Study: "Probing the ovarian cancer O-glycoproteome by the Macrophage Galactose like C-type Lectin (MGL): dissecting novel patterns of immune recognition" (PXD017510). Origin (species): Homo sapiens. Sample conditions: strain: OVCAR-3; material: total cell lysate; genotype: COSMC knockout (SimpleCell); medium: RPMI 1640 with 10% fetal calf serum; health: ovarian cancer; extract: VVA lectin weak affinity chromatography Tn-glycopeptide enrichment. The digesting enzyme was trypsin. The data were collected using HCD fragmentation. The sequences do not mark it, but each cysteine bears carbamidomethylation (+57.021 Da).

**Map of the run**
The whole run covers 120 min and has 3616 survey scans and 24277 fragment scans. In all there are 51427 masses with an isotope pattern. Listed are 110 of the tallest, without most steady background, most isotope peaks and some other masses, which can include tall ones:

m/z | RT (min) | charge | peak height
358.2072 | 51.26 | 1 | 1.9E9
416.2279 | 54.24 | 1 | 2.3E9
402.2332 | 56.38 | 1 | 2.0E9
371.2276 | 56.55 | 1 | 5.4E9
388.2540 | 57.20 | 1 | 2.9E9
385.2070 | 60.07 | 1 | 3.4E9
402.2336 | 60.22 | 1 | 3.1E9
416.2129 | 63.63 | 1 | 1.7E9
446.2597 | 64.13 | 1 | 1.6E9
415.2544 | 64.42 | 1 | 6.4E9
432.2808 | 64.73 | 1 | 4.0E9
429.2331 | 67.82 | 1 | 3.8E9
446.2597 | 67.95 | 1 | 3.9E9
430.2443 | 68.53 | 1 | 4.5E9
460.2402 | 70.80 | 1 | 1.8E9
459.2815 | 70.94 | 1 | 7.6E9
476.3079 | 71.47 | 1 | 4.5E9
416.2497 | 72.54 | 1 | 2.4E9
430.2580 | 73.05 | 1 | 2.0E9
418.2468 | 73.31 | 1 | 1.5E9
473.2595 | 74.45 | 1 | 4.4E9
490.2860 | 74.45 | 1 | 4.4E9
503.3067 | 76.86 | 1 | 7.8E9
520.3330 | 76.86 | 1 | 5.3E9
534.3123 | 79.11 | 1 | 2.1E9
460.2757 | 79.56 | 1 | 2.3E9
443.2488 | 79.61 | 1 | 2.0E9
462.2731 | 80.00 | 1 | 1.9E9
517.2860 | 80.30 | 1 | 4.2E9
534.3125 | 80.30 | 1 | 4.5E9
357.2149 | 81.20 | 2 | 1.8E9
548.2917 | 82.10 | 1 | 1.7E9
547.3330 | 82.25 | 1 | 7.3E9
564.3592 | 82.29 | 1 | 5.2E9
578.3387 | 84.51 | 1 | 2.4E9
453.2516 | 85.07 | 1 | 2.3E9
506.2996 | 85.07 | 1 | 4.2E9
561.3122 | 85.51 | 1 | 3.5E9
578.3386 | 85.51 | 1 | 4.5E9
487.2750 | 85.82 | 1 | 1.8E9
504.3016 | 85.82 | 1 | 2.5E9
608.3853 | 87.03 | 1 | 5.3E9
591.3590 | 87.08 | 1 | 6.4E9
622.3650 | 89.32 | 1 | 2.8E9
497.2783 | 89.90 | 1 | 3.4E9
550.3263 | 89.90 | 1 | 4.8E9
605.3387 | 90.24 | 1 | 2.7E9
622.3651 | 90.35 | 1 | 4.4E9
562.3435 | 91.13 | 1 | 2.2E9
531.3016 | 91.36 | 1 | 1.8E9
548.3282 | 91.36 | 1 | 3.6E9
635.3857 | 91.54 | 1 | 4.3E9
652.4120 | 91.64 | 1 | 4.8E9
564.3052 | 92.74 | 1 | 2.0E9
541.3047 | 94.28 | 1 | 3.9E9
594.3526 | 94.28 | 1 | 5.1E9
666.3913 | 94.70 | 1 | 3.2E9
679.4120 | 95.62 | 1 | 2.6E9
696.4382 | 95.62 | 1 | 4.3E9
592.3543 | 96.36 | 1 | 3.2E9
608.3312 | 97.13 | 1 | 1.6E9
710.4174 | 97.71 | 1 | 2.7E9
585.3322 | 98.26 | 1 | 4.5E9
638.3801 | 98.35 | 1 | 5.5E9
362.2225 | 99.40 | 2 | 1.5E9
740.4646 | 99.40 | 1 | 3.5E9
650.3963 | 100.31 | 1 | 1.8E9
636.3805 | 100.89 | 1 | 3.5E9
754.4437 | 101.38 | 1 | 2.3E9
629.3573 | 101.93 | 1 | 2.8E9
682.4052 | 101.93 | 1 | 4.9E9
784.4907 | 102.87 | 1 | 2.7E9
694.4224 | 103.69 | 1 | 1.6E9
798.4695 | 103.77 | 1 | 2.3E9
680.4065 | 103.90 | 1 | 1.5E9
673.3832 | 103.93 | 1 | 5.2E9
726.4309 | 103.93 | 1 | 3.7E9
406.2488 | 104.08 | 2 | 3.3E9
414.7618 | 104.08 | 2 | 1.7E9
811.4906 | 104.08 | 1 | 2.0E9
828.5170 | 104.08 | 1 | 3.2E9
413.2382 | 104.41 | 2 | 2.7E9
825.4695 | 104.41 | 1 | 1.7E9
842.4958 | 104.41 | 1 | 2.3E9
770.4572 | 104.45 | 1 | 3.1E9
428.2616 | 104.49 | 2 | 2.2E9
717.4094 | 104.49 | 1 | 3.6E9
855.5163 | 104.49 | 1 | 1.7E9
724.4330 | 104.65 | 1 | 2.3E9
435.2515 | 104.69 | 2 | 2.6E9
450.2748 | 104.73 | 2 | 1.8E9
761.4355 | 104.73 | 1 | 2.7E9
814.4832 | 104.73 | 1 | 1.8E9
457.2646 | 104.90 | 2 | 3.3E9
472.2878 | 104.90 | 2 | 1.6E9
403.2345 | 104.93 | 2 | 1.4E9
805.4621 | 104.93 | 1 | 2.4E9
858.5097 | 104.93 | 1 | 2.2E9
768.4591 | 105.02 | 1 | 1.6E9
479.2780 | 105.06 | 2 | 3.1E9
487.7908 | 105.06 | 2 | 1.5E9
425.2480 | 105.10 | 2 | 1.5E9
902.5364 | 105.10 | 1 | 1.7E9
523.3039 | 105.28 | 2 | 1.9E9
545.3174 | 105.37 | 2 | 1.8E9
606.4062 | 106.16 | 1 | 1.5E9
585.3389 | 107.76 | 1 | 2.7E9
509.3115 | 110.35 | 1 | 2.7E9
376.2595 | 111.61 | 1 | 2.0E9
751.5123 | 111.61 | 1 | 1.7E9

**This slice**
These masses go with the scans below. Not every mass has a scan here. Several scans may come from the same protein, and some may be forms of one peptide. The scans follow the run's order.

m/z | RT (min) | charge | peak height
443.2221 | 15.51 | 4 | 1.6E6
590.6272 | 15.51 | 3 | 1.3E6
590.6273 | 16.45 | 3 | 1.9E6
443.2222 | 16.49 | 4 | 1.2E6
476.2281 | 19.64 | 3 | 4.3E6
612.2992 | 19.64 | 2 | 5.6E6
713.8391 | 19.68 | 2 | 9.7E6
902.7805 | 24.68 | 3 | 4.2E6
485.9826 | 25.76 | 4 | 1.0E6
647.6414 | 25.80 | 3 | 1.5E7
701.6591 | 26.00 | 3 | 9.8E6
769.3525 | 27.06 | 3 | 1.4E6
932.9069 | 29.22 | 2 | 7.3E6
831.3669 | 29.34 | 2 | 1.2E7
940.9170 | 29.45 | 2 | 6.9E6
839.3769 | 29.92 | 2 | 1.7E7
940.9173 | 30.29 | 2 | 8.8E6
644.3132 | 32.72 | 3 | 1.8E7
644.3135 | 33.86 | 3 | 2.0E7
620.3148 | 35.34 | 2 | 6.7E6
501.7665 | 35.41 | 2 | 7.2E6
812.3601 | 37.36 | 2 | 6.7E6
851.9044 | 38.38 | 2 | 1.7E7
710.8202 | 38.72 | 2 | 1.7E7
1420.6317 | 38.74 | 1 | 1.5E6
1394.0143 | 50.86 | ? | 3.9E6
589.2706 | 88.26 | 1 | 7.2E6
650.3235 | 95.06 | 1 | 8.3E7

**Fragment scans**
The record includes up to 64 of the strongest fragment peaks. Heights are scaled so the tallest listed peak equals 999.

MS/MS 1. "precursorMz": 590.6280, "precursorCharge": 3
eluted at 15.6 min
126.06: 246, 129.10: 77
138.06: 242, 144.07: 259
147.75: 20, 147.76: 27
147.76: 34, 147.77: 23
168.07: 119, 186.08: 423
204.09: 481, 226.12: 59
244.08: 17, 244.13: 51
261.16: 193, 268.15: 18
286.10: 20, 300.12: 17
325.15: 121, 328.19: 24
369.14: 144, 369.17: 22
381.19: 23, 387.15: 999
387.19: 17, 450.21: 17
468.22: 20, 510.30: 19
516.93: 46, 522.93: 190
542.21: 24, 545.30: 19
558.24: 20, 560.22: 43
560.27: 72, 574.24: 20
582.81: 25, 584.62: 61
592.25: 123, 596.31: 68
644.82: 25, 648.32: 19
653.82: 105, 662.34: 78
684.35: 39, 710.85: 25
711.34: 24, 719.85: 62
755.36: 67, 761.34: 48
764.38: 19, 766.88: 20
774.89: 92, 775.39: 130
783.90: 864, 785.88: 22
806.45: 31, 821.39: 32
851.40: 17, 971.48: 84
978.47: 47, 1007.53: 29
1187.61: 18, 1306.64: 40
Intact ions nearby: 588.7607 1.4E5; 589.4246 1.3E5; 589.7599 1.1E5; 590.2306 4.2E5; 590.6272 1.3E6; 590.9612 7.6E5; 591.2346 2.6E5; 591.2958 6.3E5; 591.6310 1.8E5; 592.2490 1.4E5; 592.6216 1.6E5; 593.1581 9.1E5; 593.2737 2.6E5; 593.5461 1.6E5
What it could be:
#1 KDHSKPISNPSDNK plus O-linked sugar of composition HexNAc1 (+203.079 Da), site not determined [fairly confident, 90%]
Explained peaks: 129.10 [y1-H2O] | 138.06 [HexNAc fragment oxonium] | 144.07 [HexNAc fragment oxonium] | 168.07 [HexNAc-2H2O oxonium] | 186.08 [HexNAc-H2O oxonium] | 204.09 [HexNAc oxonium] | 226.12 [b2-H2O] | 244.13 [b2] | 261.16 [y2] | 300.12 [int. PSD] | 381.19 [b3] | 450.21 [b4-H2O] | 468.22 [b4] | 522.93 [Y0+++] | 560.27 [y5] | 596.31 [b5] | 644.82 [b12-H2O++] | 653.82 [b12++] | 662.34 [y12++] | 710.85 [b13++] | 711.34 [y13-NH3++] | 719.85 [y13++] | 761.34 [y7] | 783.90 [Y0++] | 806.45 [b7] | 971.48 [y9] | 1007.53 [b9] | 1306.64 [b12]

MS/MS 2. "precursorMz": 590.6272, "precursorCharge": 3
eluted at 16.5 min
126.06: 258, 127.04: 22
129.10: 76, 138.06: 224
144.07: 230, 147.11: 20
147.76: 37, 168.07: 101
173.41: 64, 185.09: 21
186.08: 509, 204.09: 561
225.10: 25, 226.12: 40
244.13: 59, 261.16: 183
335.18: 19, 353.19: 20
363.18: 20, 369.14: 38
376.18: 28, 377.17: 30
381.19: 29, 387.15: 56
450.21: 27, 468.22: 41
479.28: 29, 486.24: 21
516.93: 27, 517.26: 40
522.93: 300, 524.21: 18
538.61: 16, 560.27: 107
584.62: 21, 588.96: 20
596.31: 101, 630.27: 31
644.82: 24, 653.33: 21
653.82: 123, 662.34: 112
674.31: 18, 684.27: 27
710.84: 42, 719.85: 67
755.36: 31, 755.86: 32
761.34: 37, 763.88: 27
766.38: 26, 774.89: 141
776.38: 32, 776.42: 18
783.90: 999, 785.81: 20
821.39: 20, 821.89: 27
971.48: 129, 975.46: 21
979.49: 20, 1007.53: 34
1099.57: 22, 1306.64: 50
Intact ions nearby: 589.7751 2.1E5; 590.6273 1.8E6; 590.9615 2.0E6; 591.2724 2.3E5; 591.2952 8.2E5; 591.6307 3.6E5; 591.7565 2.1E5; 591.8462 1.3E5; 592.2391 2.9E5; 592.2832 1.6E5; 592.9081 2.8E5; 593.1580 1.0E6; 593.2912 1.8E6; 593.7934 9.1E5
What it could be:
#1 KDHSKPISNPSDNK and O-linked sugar of composition HexNAc1 (+203.079 Da), position not fixed by the fragments [fairly confident, 90%]
Explained peaks: 129.10 [y1-H2O] | 138.06 [HexNAc fragment oxonium] | 144.07 [HexNAc fragment oxonium] | 147.11 [y1] | 168.07 [HexNAc-2H2O oxonium] | 185.09 [int. PS] | 186.08 [HexNAc-H2O oxonium] | 204.09 [HexNAc oxonium] | 225.10 [int. HS] | 226.12 [b2-H2O] | 244.13 [b2] | 261.16 [y2] | 353.19 [a3] | 363.18 [b3-H2O] | 376.18 [y3] | 381.19 [b3] | 450.21 [b4-H2O] | 468.22 [b4] | 486.24 [y9++] | 522.93 [Y0+++] | 560.27 [y5] | 596.31 [b5] | 644.82 [b12-H2O++] | 653.33 [y12-H2O++] | 653.82 [b12++] | 662.34 [y12++] | 674.31 [y6] | 710.84 [b13++] | 719.85 [y13++] | 761.34 [y7] | 783.90 [Y0++] | 971.48 [y9] | 1007.53 [b9] | 1099.57 [y10] | 1306.64 [b12]

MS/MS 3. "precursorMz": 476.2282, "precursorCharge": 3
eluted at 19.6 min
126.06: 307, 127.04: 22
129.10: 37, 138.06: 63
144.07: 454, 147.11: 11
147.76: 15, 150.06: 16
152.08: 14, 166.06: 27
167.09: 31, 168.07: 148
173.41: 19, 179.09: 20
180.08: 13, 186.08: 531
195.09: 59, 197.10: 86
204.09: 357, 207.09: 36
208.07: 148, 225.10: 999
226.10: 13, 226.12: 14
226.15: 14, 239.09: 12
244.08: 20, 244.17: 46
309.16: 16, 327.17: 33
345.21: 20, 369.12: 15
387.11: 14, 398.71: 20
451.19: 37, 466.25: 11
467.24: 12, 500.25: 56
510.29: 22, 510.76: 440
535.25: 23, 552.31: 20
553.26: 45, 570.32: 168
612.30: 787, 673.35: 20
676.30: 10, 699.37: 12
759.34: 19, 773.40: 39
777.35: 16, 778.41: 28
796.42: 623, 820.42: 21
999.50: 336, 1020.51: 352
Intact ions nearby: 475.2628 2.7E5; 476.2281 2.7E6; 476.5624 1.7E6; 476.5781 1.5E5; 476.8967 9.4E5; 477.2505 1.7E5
What it could be:
#1 SHPEPQTPK, carrying O-linked sugar of composition HexNAc2 (+406.159 Da) at an undetermined site [fairly confident, 90%]
Explained peaks: 129.10 [y1-H2O] | 138.06 [HexNAc fragment oxonium] | 144.07 [HexNAc fragment oxonium] | 147.11 [y1] | 168.07 [HexNAc-2H2O oxonium] | 186.08 [HexNAc-H2O oxonium] | 197.10 [a2] | 204.09 [HexNAc oxonium] | 207.09 [b2-H2O] | 225.10 [b2] | 226.12 [int. PQ] | 226.15 [y2-H2O] | 244.17 [y2] | 309.16 [int. PQT-H2O] | 327.17 [int. PQT] | 345.21 [y3] | 398.71 [y7++] | 451.19 [b4] | 467.24 [y8++] | 510.76 [Y0++] | 552.31 [y5-H2O] | 553.26 [int. PEPQT] | 570.32 [y5] | 612.30 [Y1++] | 676.30 [b6] | 699.37 [y6] | 759.34 [b7-H2O] | 777.35 [b7] | 778.41 [y7-H2O] | 796.42 [y7] | 1020.51 [Y0]

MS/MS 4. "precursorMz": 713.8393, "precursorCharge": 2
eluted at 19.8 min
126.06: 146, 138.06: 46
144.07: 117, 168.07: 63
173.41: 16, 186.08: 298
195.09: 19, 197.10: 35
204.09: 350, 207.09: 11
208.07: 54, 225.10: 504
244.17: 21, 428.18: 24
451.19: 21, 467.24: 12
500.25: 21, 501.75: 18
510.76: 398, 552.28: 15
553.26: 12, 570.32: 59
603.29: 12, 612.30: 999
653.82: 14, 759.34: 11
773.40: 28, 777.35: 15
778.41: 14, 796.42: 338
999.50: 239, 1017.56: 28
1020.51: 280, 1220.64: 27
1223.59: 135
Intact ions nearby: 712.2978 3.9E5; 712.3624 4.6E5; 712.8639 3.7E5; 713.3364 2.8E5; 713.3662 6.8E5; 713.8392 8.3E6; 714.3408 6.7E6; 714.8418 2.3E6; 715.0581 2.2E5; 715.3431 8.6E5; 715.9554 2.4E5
What it could be:
#1 SHPEPQTPK and O-linked sugar of composition HexNAc2 (+406.159 Da), position not fixed by the fragments [fairly confident, 90%]
Explained peaks: 138.06 [HexNAc fragment oxonium] | 144.07 [HexNAc fragment oxonium] | 168.07 [HexNAc-2H2O oxonium] | 186.08 [HexNAc-H2O oxonium] | 197.10 [a2] | 204.09 [HexNAc oxonium] | 207.09 [b2-H2O] | 225.10 [b2] | 244.17 [y2] | 451.19 [b4] | 467.24 [y8++] | 510.76 [Y0++] | 553.26 [int. PEPQT] | 570.32 [y5] | 612.30 [Y1++] | 759.34 [b7-H2O] | 777.35 [b7] | 778.41 [y7-H2O] | 796.42 [y7] | 1020.51 [Y0] | 1223.59 [Y1]

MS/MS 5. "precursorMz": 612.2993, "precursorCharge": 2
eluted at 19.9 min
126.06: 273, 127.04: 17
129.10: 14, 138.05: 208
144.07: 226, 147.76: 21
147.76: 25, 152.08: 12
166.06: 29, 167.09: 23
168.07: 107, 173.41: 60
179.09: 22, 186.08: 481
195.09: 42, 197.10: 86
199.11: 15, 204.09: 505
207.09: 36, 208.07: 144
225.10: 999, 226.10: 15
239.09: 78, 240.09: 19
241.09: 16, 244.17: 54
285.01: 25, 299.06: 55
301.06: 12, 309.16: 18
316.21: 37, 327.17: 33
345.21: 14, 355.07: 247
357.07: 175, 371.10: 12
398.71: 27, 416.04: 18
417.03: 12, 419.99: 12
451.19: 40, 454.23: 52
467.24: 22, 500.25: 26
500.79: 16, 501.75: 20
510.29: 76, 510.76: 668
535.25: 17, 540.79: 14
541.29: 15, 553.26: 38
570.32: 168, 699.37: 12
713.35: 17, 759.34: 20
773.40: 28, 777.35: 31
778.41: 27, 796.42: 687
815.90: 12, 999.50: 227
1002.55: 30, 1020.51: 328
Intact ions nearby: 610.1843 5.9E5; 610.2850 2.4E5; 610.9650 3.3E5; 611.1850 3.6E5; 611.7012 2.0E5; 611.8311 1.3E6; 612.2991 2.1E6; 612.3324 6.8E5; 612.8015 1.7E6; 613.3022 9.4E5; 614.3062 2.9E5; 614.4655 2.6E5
What it could be:
#1 SHPEPQTPK plus O-linked sugar of composition HexNAc1 (+203.079 Da), site not determined [fairly confident, 90%]
Explained peaks: 129.10 [y1-H2O] | 138.05 [HexNAc fragment oxonium] | 144.07 [HexNAc fragment oxonium] | 168.07 [HexNAc-2H2O oxonium] | 186.08 [HexNAc-H2O oxonium] | 197.10 [a2] | 199.11 [int. TP] | 204.09 [HexNAc oxonium] | 207.09 [b2-H2O] | 225.10 [b2] | 244.17 [y2] | 309.16 [int. PQT-H2O] | 327.17 [int. PQT] | 345.21 [y3] | 398.71 [y7++] | 451.19 [b4] | 467.24 [y8++] | 510.76 [Y0++] | 553.26 [int. PEPQT] | 570.32 [y5] | 699.37 [y6] | 759.34 [b7-H2O] | 777.35 [b7] | 778.41 [y7-H2O] | 796.42 [y7] | 1020.51 [Y0]

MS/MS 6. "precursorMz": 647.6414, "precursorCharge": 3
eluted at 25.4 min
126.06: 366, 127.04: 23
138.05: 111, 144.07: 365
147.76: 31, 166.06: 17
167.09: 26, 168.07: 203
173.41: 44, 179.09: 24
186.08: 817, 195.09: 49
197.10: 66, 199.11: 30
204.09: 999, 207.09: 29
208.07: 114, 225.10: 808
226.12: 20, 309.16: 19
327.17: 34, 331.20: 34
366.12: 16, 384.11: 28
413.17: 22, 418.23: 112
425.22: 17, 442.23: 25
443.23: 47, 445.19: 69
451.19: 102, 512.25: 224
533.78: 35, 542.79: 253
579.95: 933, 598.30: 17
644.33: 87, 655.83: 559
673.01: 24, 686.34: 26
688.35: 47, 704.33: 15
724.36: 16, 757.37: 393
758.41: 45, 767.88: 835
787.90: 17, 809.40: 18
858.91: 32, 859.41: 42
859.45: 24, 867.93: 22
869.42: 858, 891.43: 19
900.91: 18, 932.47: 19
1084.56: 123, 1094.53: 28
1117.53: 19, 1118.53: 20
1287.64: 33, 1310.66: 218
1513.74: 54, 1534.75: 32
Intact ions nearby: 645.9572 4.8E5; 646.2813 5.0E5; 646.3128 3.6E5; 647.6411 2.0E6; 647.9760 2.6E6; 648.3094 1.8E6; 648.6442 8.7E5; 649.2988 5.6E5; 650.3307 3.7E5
What it could be:
#1 SHPEPQTPKDSPSK plus O-linked sugar of composition HexNAc2 (+406.159 Da), site not determined [fairly confident, 90%]
Explained peaks: 138.05 [HexNAc fragment oxonium] | 144.07 [HexNAc fragment oxonium] | 168.07 [HexNAc-2H2O oxonium] | 186.08 [HexNAc-H2O oxonium] | 197.10 [a2] | 199.11 [int. TP] | 204.09 [HexNAc oxonium] | 207.09 [b2-H2O] | 225.10 [b2] | 226.12 [int. PQ] | 309.16 [int. PQT-H2O] | 327.17 [int. PQT] | 331.20 [y3] | 418.23 [y4] | 442.23 [int. TPKD] | 451.19 [b4] | 512.25 [Y0+++] | 533.78 [y10-H2O++] | 542.79 [y10++] | 579.95 [Y1+++] | 598.30 [y11-H2O++] | 644.33 [y6-NH3] | 655.83 [y12++] | 724.36 [y13++] | 758.41 [y7] | 767.88 [Y0++] | 859.45 [y8] | 869.42 [Y1++] | 1084.56 [y10] | 1117.53 [b10] | 1118.53 [b10 iso1] | 1310.66 [y12] | 1534.75 [Y0]

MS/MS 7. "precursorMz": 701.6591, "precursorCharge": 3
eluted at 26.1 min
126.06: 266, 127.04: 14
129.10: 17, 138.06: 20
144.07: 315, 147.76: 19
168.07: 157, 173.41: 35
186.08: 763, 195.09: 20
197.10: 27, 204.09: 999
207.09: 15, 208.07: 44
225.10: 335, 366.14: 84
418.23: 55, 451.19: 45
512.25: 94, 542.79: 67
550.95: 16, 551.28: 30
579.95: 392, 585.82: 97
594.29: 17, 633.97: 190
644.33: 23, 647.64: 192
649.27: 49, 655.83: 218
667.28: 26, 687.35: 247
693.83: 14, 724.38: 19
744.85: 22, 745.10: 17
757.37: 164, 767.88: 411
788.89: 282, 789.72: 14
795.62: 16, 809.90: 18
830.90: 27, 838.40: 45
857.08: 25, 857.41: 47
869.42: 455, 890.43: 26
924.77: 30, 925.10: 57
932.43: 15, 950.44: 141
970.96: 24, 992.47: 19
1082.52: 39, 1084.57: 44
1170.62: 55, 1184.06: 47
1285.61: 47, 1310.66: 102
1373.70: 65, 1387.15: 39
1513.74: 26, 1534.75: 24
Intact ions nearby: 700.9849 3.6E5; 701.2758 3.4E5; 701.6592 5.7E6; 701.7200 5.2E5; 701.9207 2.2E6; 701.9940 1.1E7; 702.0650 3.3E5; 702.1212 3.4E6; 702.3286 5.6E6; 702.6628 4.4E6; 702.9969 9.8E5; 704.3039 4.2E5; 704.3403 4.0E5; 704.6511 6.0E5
What it could be: no confident match

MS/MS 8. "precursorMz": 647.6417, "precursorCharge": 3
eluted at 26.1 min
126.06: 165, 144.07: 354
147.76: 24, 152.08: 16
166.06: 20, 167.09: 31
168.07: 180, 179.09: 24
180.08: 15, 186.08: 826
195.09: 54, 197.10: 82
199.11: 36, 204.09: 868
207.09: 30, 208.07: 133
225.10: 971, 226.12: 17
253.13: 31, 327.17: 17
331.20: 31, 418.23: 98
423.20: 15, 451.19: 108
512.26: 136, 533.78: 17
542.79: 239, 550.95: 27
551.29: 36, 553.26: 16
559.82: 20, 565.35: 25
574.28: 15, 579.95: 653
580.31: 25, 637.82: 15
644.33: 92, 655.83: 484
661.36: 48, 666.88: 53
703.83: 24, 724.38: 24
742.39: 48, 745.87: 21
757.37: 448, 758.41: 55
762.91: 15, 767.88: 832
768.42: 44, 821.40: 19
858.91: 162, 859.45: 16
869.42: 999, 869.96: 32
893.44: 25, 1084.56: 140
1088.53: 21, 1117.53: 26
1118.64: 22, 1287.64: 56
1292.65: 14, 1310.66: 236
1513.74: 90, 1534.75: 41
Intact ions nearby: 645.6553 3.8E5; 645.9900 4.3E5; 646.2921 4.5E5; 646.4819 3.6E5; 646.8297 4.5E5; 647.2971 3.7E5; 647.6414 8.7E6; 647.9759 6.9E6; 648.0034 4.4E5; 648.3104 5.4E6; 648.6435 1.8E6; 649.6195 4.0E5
What it could be: unidentified

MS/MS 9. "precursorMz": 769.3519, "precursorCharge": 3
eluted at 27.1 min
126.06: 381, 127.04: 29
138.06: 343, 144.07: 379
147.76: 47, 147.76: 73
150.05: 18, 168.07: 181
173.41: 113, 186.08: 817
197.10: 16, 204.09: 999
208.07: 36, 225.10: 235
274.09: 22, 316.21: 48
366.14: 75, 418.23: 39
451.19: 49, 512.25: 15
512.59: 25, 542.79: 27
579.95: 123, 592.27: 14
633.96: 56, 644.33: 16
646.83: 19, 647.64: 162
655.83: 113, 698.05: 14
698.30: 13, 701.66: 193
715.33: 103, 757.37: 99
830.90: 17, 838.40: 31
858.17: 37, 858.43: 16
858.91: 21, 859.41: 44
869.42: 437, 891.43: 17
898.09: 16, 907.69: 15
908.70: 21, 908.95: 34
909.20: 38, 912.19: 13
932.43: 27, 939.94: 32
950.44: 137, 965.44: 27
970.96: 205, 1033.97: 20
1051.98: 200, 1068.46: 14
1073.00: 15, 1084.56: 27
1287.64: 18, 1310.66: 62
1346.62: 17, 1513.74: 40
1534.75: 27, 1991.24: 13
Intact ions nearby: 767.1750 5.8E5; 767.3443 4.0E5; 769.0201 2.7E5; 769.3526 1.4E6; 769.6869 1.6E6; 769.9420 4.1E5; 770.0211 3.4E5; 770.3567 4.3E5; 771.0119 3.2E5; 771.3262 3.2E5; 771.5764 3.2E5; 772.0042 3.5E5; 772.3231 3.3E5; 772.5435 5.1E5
What it could be: no peptide assigned

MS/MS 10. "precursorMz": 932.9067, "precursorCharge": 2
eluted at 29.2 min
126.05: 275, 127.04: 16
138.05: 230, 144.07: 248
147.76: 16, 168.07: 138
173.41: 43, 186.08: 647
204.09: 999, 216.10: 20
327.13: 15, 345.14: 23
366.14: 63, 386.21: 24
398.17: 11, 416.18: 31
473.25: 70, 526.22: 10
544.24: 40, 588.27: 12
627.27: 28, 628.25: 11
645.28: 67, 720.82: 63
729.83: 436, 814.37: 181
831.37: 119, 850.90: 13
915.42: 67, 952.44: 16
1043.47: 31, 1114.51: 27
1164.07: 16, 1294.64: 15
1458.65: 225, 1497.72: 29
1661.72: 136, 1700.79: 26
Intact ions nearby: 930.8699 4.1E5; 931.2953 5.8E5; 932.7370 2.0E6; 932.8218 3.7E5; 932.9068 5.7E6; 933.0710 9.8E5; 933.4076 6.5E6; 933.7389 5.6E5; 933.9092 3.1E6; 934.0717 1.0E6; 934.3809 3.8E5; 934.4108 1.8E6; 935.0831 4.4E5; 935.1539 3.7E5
What it could be: no confident match

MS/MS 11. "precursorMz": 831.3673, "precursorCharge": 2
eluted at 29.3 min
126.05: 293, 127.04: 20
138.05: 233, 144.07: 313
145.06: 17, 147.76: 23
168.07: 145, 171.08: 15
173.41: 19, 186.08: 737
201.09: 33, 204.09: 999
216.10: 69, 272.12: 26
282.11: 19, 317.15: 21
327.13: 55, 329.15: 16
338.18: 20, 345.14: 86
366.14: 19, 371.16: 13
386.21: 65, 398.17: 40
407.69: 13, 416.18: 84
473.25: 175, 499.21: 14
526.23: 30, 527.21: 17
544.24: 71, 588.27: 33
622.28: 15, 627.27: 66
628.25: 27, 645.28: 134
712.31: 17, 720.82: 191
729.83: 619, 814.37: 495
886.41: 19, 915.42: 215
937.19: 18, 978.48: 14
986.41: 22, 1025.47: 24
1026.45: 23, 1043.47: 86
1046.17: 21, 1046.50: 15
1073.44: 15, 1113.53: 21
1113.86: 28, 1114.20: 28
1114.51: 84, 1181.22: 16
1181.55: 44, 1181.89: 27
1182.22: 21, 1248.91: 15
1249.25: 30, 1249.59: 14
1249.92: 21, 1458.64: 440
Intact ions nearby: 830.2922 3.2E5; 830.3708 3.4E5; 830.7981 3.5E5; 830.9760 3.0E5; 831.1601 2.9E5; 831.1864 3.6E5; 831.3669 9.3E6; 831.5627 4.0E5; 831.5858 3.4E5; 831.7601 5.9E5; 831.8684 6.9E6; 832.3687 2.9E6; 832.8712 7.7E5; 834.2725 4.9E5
What it could be:
#1 SGAEAQT(hexnac)PEDSPNR [leaning, 75%]
#2 anything else [doubtful, 25%]
Explained peaks: 145.06 [b2] | 216.10 [b3] | 317.15 [a4] | 327.13 [b4-H2O] | 345.14 [b4] | 386.21 [y3] | 398.17 [b5-H2O] | 407.69 [y7++] | 416.18 [b5] | 473.25 [y4] | 526.23 [b6-H2O] | 527.21 [b6-NH3] | 544.24 [b6] | 588.27 [y5] | 814.37 [y7]

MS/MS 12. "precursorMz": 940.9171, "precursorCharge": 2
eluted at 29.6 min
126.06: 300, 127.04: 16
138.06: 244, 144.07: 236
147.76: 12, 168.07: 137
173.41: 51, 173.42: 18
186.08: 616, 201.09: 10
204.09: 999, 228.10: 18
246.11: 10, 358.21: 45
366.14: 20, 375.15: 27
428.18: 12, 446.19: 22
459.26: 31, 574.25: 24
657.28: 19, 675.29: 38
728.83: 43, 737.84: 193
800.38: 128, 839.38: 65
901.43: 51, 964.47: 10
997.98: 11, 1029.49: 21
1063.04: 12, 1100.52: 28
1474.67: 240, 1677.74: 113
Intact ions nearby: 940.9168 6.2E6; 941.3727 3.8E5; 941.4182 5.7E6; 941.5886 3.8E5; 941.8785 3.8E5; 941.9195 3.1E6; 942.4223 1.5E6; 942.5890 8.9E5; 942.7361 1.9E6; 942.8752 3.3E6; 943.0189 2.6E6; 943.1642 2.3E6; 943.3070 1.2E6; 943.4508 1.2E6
What it could be:
#1 S(hexnac)S(hexnac)AEAQTPEDTPNK [doubtful, 35%]
#2 anything else [leaning, 65%]
Explained peaks: 358.21 [y3] | 459.26 [y4] | 800.38 [y7] | 901.43 [y8] | 1029.49 [y9] | 1100.52 [y10]

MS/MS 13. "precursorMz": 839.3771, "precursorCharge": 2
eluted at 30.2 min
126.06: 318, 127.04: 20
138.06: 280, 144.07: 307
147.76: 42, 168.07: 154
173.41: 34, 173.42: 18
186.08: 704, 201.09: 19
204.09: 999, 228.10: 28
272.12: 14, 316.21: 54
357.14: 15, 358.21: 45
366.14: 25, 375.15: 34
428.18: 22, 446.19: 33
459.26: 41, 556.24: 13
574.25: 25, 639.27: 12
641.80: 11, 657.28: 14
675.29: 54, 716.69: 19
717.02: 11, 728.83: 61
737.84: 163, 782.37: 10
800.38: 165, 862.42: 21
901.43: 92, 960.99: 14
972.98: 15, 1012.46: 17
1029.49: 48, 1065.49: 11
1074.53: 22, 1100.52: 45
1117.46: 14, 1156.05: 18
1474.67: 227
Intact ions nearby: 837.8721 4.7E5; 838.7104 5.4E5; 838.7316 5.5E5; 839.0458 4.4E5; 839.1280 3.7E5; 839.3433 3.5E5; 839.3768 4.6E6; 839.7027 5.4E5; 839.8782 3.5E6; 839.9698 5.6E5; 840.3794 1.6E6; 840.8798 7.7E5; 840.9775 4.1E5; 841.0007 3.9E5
What it could be:
#1 SSAEAQT(hexnac)PEDTPNK [doubtful, 30%]
#2 anything else [leaning, 70%]
Explained peaks: 228.10 [b3-H2O] | 357.14 [b4-H2O] | 358.21 [y3] | 375.15 [b4] | 428.18 [b5-H2O] | 446.19 [b5] | 459.26 [y4] | 556.24 [b6-H2O] | 574.25 [b6] | 782.37 [y7-H2O] | 800.38 [y7]

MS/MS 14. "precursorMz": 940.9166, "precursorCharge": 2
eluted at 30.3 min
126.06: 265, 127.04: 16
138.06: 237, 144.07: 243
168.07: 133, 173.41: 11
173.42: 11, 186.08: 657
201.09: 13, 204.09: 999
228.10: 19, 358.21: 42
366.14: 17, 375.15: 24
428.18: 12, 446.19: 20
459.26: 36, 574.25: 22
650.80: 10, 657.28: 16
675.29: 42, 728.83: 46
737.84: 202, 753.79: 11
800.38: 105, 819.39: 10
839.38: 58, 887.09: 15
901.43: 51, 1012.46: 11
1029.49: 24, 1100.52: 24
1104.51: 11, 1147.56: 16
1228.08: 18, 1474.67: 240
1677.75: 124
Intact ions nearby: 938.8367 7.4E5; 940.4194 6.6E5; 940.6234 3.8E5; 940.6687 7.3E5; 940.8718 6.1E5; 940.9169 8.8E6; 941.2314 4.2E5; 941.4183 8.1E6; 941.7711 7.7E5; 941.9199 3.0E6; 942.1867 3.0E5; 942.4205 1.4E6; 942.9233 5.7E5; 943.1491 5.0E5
What it could be:
#1 S(hexnac)S(hexnac)AEAQTPEDTPNK [tentative, 40%]
#2 anything else [tentative, 60%]
Explained peaks: 358.21 [y3] | 459.26 [y4] | 650.80 [y12++] | 800.38 [y7] | 901.43 [y8] | 1012.46 [y9-NH3] | 1029.49 [y9] | 1100.52 [y10]

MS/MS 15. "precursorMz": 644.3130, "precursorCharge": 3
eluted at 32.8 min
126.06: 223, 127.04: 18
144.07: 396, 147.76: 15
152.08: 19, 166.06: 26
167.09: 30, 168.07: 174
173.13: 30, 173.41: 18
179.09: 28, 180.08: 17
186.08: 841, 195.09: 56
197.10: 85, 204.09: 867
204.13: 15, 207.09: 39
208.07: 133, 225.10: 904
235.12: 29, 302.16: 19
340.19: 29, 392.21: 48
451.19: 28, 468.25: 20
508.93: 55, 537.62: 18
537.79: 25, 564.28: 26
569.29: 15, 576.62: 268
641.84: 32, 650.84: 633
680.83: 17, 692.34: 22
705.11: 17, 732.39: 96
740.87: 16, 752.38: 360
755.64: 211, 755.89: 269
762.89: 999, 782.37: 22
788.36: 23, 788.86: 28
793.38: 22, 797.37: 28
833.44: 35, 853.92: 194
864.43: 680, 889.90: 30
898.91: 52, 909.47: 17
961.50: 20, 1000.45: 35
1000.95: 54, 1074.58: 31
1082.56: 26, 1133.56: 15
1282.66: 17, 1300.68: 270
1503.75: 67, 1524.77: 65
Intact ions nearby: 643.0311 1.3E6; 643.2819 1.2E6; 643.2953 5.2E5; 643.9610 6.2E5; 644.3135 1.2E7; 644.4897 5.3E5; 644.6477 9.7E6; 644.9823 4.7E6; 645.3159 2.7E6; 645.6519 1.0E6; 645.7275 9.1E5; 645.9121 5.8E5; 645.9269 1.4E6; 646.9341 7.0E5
What it could be:
#1 SHPELQTPKDS(hexnac)T(hexnac)GK [leaning, 70%]
#2 anything else [doubtful, 30%]
Explained peaks: 197.10 [a2] | 204.13 [y2] | 207.09 [b2-H2O] | 225.10 [b2] | 451.19 [b4] | 564.28 [b5] | 692.34 [b6] | 740.87 [y10++] | 793.38 [b7] | 853.92 [y12++] | 1133.56 [b10]

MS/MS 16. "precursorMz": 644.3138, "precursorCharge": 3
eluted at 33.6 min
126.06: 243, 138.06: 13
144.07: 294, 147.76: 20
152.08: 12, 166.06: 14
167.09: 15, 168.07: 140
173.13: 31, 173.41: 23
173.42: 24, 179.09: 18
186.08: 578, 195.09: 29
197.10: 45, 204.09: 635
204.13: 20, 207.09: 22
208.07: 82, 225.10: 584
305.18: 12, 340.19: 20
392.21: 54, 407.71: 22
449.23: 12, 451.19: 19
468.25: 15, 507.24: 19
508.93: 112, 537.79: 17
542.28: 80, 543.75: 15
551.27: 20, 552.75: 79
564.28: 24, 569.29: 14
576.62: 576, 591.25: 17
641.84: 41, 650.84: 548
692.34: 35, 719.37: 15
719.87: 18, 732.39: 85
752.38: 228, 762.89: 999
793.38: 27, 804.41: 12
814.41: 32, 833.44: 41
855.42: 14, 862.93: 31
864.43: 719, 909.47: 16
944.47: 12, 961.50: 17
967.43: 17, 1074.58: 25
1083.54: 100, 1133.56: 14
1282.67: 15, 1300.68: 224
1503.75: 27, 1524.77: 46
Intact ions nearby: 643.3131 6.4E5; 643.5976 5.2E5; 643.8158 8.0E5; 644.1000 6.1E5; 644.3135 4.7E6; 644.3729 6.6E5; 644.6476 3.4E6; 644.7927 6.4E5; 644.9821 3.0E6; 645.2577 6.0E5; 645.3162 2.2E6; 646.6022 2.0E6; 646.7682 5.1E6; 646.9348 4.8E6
What it could be: no confident match

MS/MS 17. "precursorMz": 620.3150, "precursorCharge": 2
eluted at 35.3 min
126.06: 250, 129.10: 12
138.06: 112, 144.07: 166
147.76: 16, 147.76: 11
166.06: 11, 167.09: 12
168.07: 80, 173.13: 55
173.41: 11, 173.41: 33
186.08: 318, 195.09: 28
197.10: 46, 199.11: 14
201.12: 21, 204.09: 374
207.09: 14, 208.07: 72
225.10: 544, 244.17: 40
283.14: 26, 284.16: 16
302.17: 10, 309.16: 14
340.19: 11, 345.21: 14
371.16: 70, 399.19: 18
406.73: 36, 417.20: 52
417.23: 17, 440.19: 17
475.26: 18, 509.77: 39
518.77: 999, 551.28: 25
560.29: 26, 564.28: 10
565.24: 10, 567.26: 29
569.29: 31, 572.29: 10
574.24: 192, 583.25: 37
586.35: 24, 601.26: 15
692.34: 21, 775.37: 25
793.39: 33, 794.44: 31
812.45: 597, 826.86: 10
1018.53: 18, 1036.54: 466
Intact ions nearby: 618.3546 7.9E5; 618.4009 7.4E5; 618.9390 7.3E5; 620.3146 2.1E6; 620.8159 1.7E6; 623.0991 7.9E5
What it could be:
#1 SHPELQTPK with O-linked sugar of composition HexNAc1 (+203.079 Da); the site is not settled [fairly confident, 90%]
Explained peaks: 129.10 [y1-H2O] | 138.06 [HexNAc fragment oxonium] | 144.07 [HexNAc fragment oxonium] | 168.07 [HexNAc-2H2O oxonium] | 186.08 [HexNAc-H2O oxonium] | 197.10 [a2] | 199.11 [int. TP] | 204.09 [HexNAc oxonium] | 207.09 [b2-H2O] | 225.10 [b2] | 244.17 [y2] | 340.19 [int. PEL] | 345.21 [y3] | 406.73 [y7++] | 475.26 [y8++] | 518.77 [Y0++] | 564.28 [b5] | 569.29 [int. PELQT] | 586.35 [y5] | 692.34 [b6] | 775.37 [b7-H2O] | 793.39 [b7] | 794.44 [y7-H2O] | 812.45 [y7] | 1036.54 [Y0]

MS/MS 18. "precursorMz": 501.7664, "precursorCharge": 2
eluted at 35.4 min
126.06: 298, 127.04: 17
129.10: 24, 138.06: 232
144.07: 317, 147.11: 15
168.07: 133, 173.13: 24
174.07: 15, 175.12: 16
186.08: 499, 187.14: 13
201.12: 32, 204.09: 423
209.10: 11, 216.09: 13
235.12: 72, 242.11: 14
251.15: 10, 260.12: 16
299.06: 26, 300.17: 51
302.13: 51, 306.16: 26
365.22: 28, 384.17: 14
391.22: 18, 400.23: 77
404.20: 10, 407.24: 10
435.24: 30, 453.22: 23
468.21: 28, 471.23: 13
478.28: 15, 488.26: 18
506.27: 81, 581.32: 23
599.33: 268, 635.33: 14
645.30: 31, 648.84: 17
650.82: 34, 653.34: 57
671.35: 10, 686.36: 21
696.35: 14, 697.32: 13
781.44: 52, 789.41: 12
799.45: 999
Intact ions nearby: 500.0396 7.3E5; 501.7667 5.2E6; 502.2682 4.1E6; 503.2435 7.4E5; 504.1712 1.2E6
What it could be:
#1 LS(O-HexNAc1)PHAFK [fairly confident, 90%]
Explained peaks: 129.10 [y1-H2O] | 138.06 [HexNAc fragment oxonium] | 144.07 [HexNAc fragment oxonium] | 147.11 [y1] | 168.07 [HexNAc-2H2O oxonium] | 173.13 [a2] | 186.08 [HexNAc-H2O oxonium] | 201.12 [b2] | 204.09 [HexNAc oxonium] | 209.10 [int. HA] | 235.12 [int. PH] | 300.17 [y5++] | 306.16 [int. PHA] | 365.22 [y3] | 400.23 [Y0++] | 407.24 [a4] | 435.24 [b4] | 453.22 [int. PHAF] | 478.28 [a5] | 488.26 [b5-H2O] | 506.27 [b5] | 599.33 [y5] | 635.33 [b6-H2O] | 653.34 [b6] | 686.36 [y6] | 799.45 [Y0]

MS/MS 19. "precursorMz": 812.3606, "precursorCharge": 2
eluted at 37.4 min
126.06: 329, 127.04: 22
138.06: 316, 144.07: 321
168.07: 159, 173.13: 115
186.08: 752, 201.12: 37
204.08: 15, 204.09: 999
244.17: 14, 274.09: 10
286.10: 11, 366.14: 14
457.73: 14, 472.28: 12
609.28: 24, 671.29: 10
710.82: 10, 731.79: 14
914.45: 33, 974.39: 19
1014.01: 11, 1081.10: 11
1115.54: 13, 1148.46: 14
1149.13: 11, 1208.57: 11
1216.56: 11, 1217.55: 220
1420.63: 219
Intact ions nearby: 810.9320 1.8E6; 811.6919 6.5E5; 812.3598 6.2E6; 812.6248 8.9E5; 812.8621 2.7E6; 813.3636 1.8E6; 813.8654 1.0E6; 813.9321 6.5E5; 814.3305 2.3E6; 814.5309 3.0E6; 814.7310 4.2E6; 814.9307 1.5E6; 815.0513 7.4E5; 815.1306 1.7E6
What it could be:
#1 S(hexnac)S(hexnac)EPTEDVEPK [tentative, 40%]
#2 anything else [tentative, 60%]
Explained peaks: 244.17 [y2] | 457.73 [y8++] | 472.28 [y4] | 914.45 [y8]

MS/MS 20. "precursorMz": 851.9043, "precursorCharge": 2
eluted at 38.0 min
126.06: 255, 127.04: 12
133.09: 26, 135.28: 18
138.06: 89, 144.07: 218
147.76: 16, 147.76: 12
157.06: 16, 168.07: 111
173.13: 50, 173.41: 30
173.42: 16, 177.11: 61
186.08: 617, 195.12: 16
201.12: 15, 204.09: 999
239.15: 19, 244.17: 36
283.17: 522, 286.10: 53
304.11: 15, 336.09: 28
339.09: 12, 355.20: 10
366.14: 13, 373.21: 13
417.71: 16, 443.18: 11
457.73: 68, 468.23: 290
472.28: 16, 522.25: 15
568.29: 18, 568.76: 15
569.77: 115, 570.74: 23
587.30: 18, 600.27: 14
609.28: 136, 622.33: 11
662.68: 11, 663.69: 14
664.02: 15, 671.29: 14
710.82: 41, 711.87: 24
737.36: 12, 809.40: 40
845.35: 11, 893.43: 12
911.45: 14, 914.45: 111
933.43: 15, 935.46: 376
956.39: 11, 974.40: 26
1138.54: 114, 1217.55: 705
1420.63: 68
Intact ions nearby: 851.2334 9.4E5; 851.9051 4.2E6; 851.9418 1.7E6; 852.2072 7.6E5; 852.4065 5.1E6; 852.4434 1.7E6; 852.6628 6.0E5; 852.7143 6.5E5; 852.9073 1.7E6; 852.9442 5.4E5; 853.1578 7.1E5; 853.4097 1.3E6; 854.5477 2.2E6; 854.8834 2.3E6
What it could be:
#1 EEVKSSEPTEDVEPK [confident, 99%]
Explained peaks: 244.17 [y2] | 286.10 [int. SSE-H2O] | 304.11 [int. SSE] | 355.20 [y3-H2O] | 373.21 [y3] | 443.18 [int. PTED] | 457.73 [y8++] | 472.28 [y4] | 522.25 [y9++] | 587.30 [y5] | 600.27 [y11-H2O++] | 609.28 [y11++] | 671.29 [int. PTEDVE] | 914.45 [y8] | 1217.55 [y11]

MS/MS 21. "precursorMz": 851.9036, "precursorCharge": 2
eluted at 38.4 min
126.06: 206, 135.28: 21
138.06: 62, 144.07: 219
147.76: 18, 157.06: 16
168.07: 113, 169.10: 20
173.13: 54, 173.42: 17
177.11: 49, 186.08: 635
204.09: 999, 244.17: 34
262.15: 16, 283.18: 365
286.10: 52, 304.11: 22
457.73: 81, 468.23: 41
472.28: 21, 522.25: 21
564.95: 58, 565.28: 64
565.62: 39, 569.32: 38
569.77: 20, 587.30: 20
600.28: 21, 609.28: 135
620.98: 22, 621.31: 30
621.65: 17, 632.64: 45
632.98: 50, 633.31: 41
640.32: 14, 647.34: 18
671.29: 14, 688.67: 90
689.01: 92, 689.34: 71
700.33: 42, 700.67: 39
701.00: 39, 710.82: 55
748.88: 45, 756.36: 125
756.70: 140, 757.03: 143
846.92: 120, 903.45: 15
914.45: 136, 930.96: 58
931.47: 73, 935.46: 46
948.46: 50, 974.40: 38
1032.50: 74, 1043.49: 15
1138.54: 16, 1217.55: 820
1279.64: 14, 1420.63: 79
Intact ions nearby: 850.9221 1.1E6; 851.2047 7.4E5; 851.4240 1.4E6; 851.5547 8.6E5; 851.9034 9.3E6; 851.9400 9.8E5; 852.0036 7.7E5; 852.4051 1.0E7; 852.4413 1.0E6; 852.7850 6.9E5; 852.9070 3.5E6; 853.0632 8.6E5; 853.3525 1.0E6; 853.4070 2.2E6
The same neutral mass and time as scan 20, whose y2, y4, y5, y8, y8++, y9++, y11 and y11++ recur. So it is probably the same peptide, though this scan can't settle it alone.
What it could be: no reliable match

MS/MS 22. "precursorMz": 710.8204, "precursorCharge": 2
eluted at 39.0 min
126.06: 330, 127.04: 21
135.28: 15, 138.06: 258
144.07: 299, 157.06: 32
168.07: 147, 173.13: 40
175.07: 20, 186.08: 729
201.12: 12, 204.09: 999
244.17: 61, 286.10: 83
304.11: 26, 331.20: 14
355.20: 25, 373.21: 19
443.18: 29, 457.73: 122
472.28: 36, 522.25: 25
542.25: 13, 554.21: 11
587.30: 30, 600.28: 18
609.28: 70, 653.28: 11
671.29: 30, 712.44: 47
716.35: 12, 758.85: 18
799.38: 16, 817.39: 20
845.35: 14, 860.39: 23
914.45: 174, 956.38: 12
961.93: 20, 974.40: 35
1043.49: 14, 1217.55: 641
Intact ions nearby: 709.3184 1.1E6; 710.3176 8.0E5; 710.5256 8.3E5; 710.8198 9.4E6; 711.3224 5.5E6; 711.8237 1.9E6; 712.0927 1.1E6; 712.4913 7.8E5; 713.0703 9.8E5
What it could be:
#1 SSEPTEDVEPK + O-linked sugar of composition HexNAc1 (+203.079 Da) (site open) [fairly confident, 90%]
Explained peaks: 138.06 [HexNAc fragment oxonium] | 144.07 [HexNAc fragment oxonium] | 157.06 [b2-H2O] | 168.07 [HexNAc-2H2O oxonium] | 175.07 [b2] | 186.08 [HexNAc-H2O oxonium] | 204.09 [HexNAc oxonium] | 244.17 [y2] | 286.10 [b3-H2O] | 304.11 [b3] | 355.20 [y3-H2O] | 373.21 [y3] | 443.18 [int. PTED] | 457.73 [y8++] | 472.28 [y4] | 522.25 [y9++] | 542.25 [int. PTEDV] | 587.30 [y5] | 609.28 [Y0++] | 671.29 [int. PTEDVE] | 716.35 [y6] | 799.38 [y7-H2O] | 817.39 [y7] | 845.35 [b8] | 914.45 [y8] | 956.38 [b9-H2O] | 974.40 [b9] | 1043.49 [y9] | 1217.55 [Y0]

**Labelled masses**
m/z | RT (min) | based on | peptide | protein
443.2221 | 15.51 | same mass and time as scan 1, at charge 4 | KDHSKPISNPSDNK with O-linked sugar of composition HexNAc1 (+203.079 Da); the site is not settled | TGOLN2
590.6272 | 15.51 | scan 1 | KDHSKPISNPSDNK with O-linked sugar of composition HexNAc1 (+203.079 Da); the site is not settled | TGOLN2
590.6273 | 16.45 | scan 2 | KDHSKPISNPSDNK with O-linked sugar of composition HexNAc1 (+203.079 Da) (unlocalised) | TGOLN2
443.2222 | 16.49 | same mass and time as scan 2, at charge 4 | KDHSKPISNPSDNK and O-linked sugar of composition HexNAc1 (+203.079 Da), position not fixed by the fragments | TGOLN2
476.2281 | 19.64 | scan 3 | SHPEPQTPK + O-linked sugar of composition HexNAc2 (+406.159 Da) (site open) | TGOLN2
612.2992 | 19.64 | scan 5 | SHPEPQTPK with O-linked sugar of composition HexNAc1 (+203.079 Da) (unlocalised) | TGOLN2
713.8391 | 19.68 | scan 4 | SHPEPQTPK with O-linked sugar of composition HexNAc2 (+406.159 Da); the site is not settled | TGOLN2
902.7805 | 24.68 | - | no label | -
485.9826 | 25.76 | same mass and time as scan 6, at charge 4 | SHPEPQTPKDSPSK with O-linked sugar of composition HexNAc2 (+406.159 Da) (unlocalised) | TGOLN2
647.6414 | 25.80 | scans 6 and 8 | SHPEPQTPKDSPSK with O-linked sugar of composition HexNAc2 (+406.159 Da); the site is not settled | TGOLN2
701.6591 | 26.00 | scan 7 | no label | -
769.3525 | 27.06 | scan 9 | no label | -
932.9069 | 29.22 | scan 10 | no label | -
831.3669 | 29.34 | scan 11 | SGAEAQT(hexnac)PEDSPNR (uncertain) | TGOLN2, if the peptide is right
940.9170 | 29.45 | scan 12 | S(hexnac)S(hexnac)AEAQTPEDTPNK (only a guess) | TGOLN2, if the peptide is right
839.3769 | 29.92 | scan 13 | SSAEAQT(hexnac)PEDTPNK (only a guess) | TGOLN2, if the peptide is right
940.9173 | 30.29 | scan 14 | S(hexnac)S(hexnac)AEAQTPEDTPNK (only a guess) | TGOLN2, if the peptide is right
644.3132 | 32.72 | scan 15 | SHPELQTPKDS(hexnac)T(hexnac)GK (uncertain) | TGOLN2, if the peptide is right
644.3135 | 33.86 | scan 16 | no label | -
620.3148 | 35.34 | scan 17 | SHPELQTPK, carrying O-linked sugar of composition HexNAc1 (+203.079 Da) at an undetermined site | TGOLN2
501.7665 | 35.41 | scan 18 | LS(O-HexNAc1)PHAFK | TGOLN2
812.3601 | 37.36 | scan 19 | S(hexnac)S(hexnac)EPTEDVEPK (only a guess) | TGOLN2, if the peptide is right
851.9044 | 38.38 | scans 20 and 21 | EEVKSSEPTEDVEPK | TGOLN2
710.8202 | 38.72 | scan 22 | SSEPTEDVEPK plus O-linked sugar of composition HexNAc1 (+203.079 Da), site not determined | TGOLN2
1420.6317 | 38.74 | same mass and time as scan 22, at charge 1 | SSEPTEDVEPK with O-linked sugar of composition HexNAc1 (+203.079 Da) (unlocalised) | TGOLN2
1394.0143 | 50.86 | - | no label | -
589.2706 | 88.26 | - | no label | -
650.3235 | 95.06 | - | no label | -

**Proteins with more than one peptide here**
- Scans 1, 2, 3, 4, 5, 6, 17, 18, 20 and 22: 7 peptides of Trans-Golgi network integral membrane protein 2 (TGOLN2, O43493). These scans cover residues 56-69, 126-134, 260-273, 289-295 and 310-324 of its 437 residues. Scans 11, 12, 13, 14, 15 and 19 may belong here too.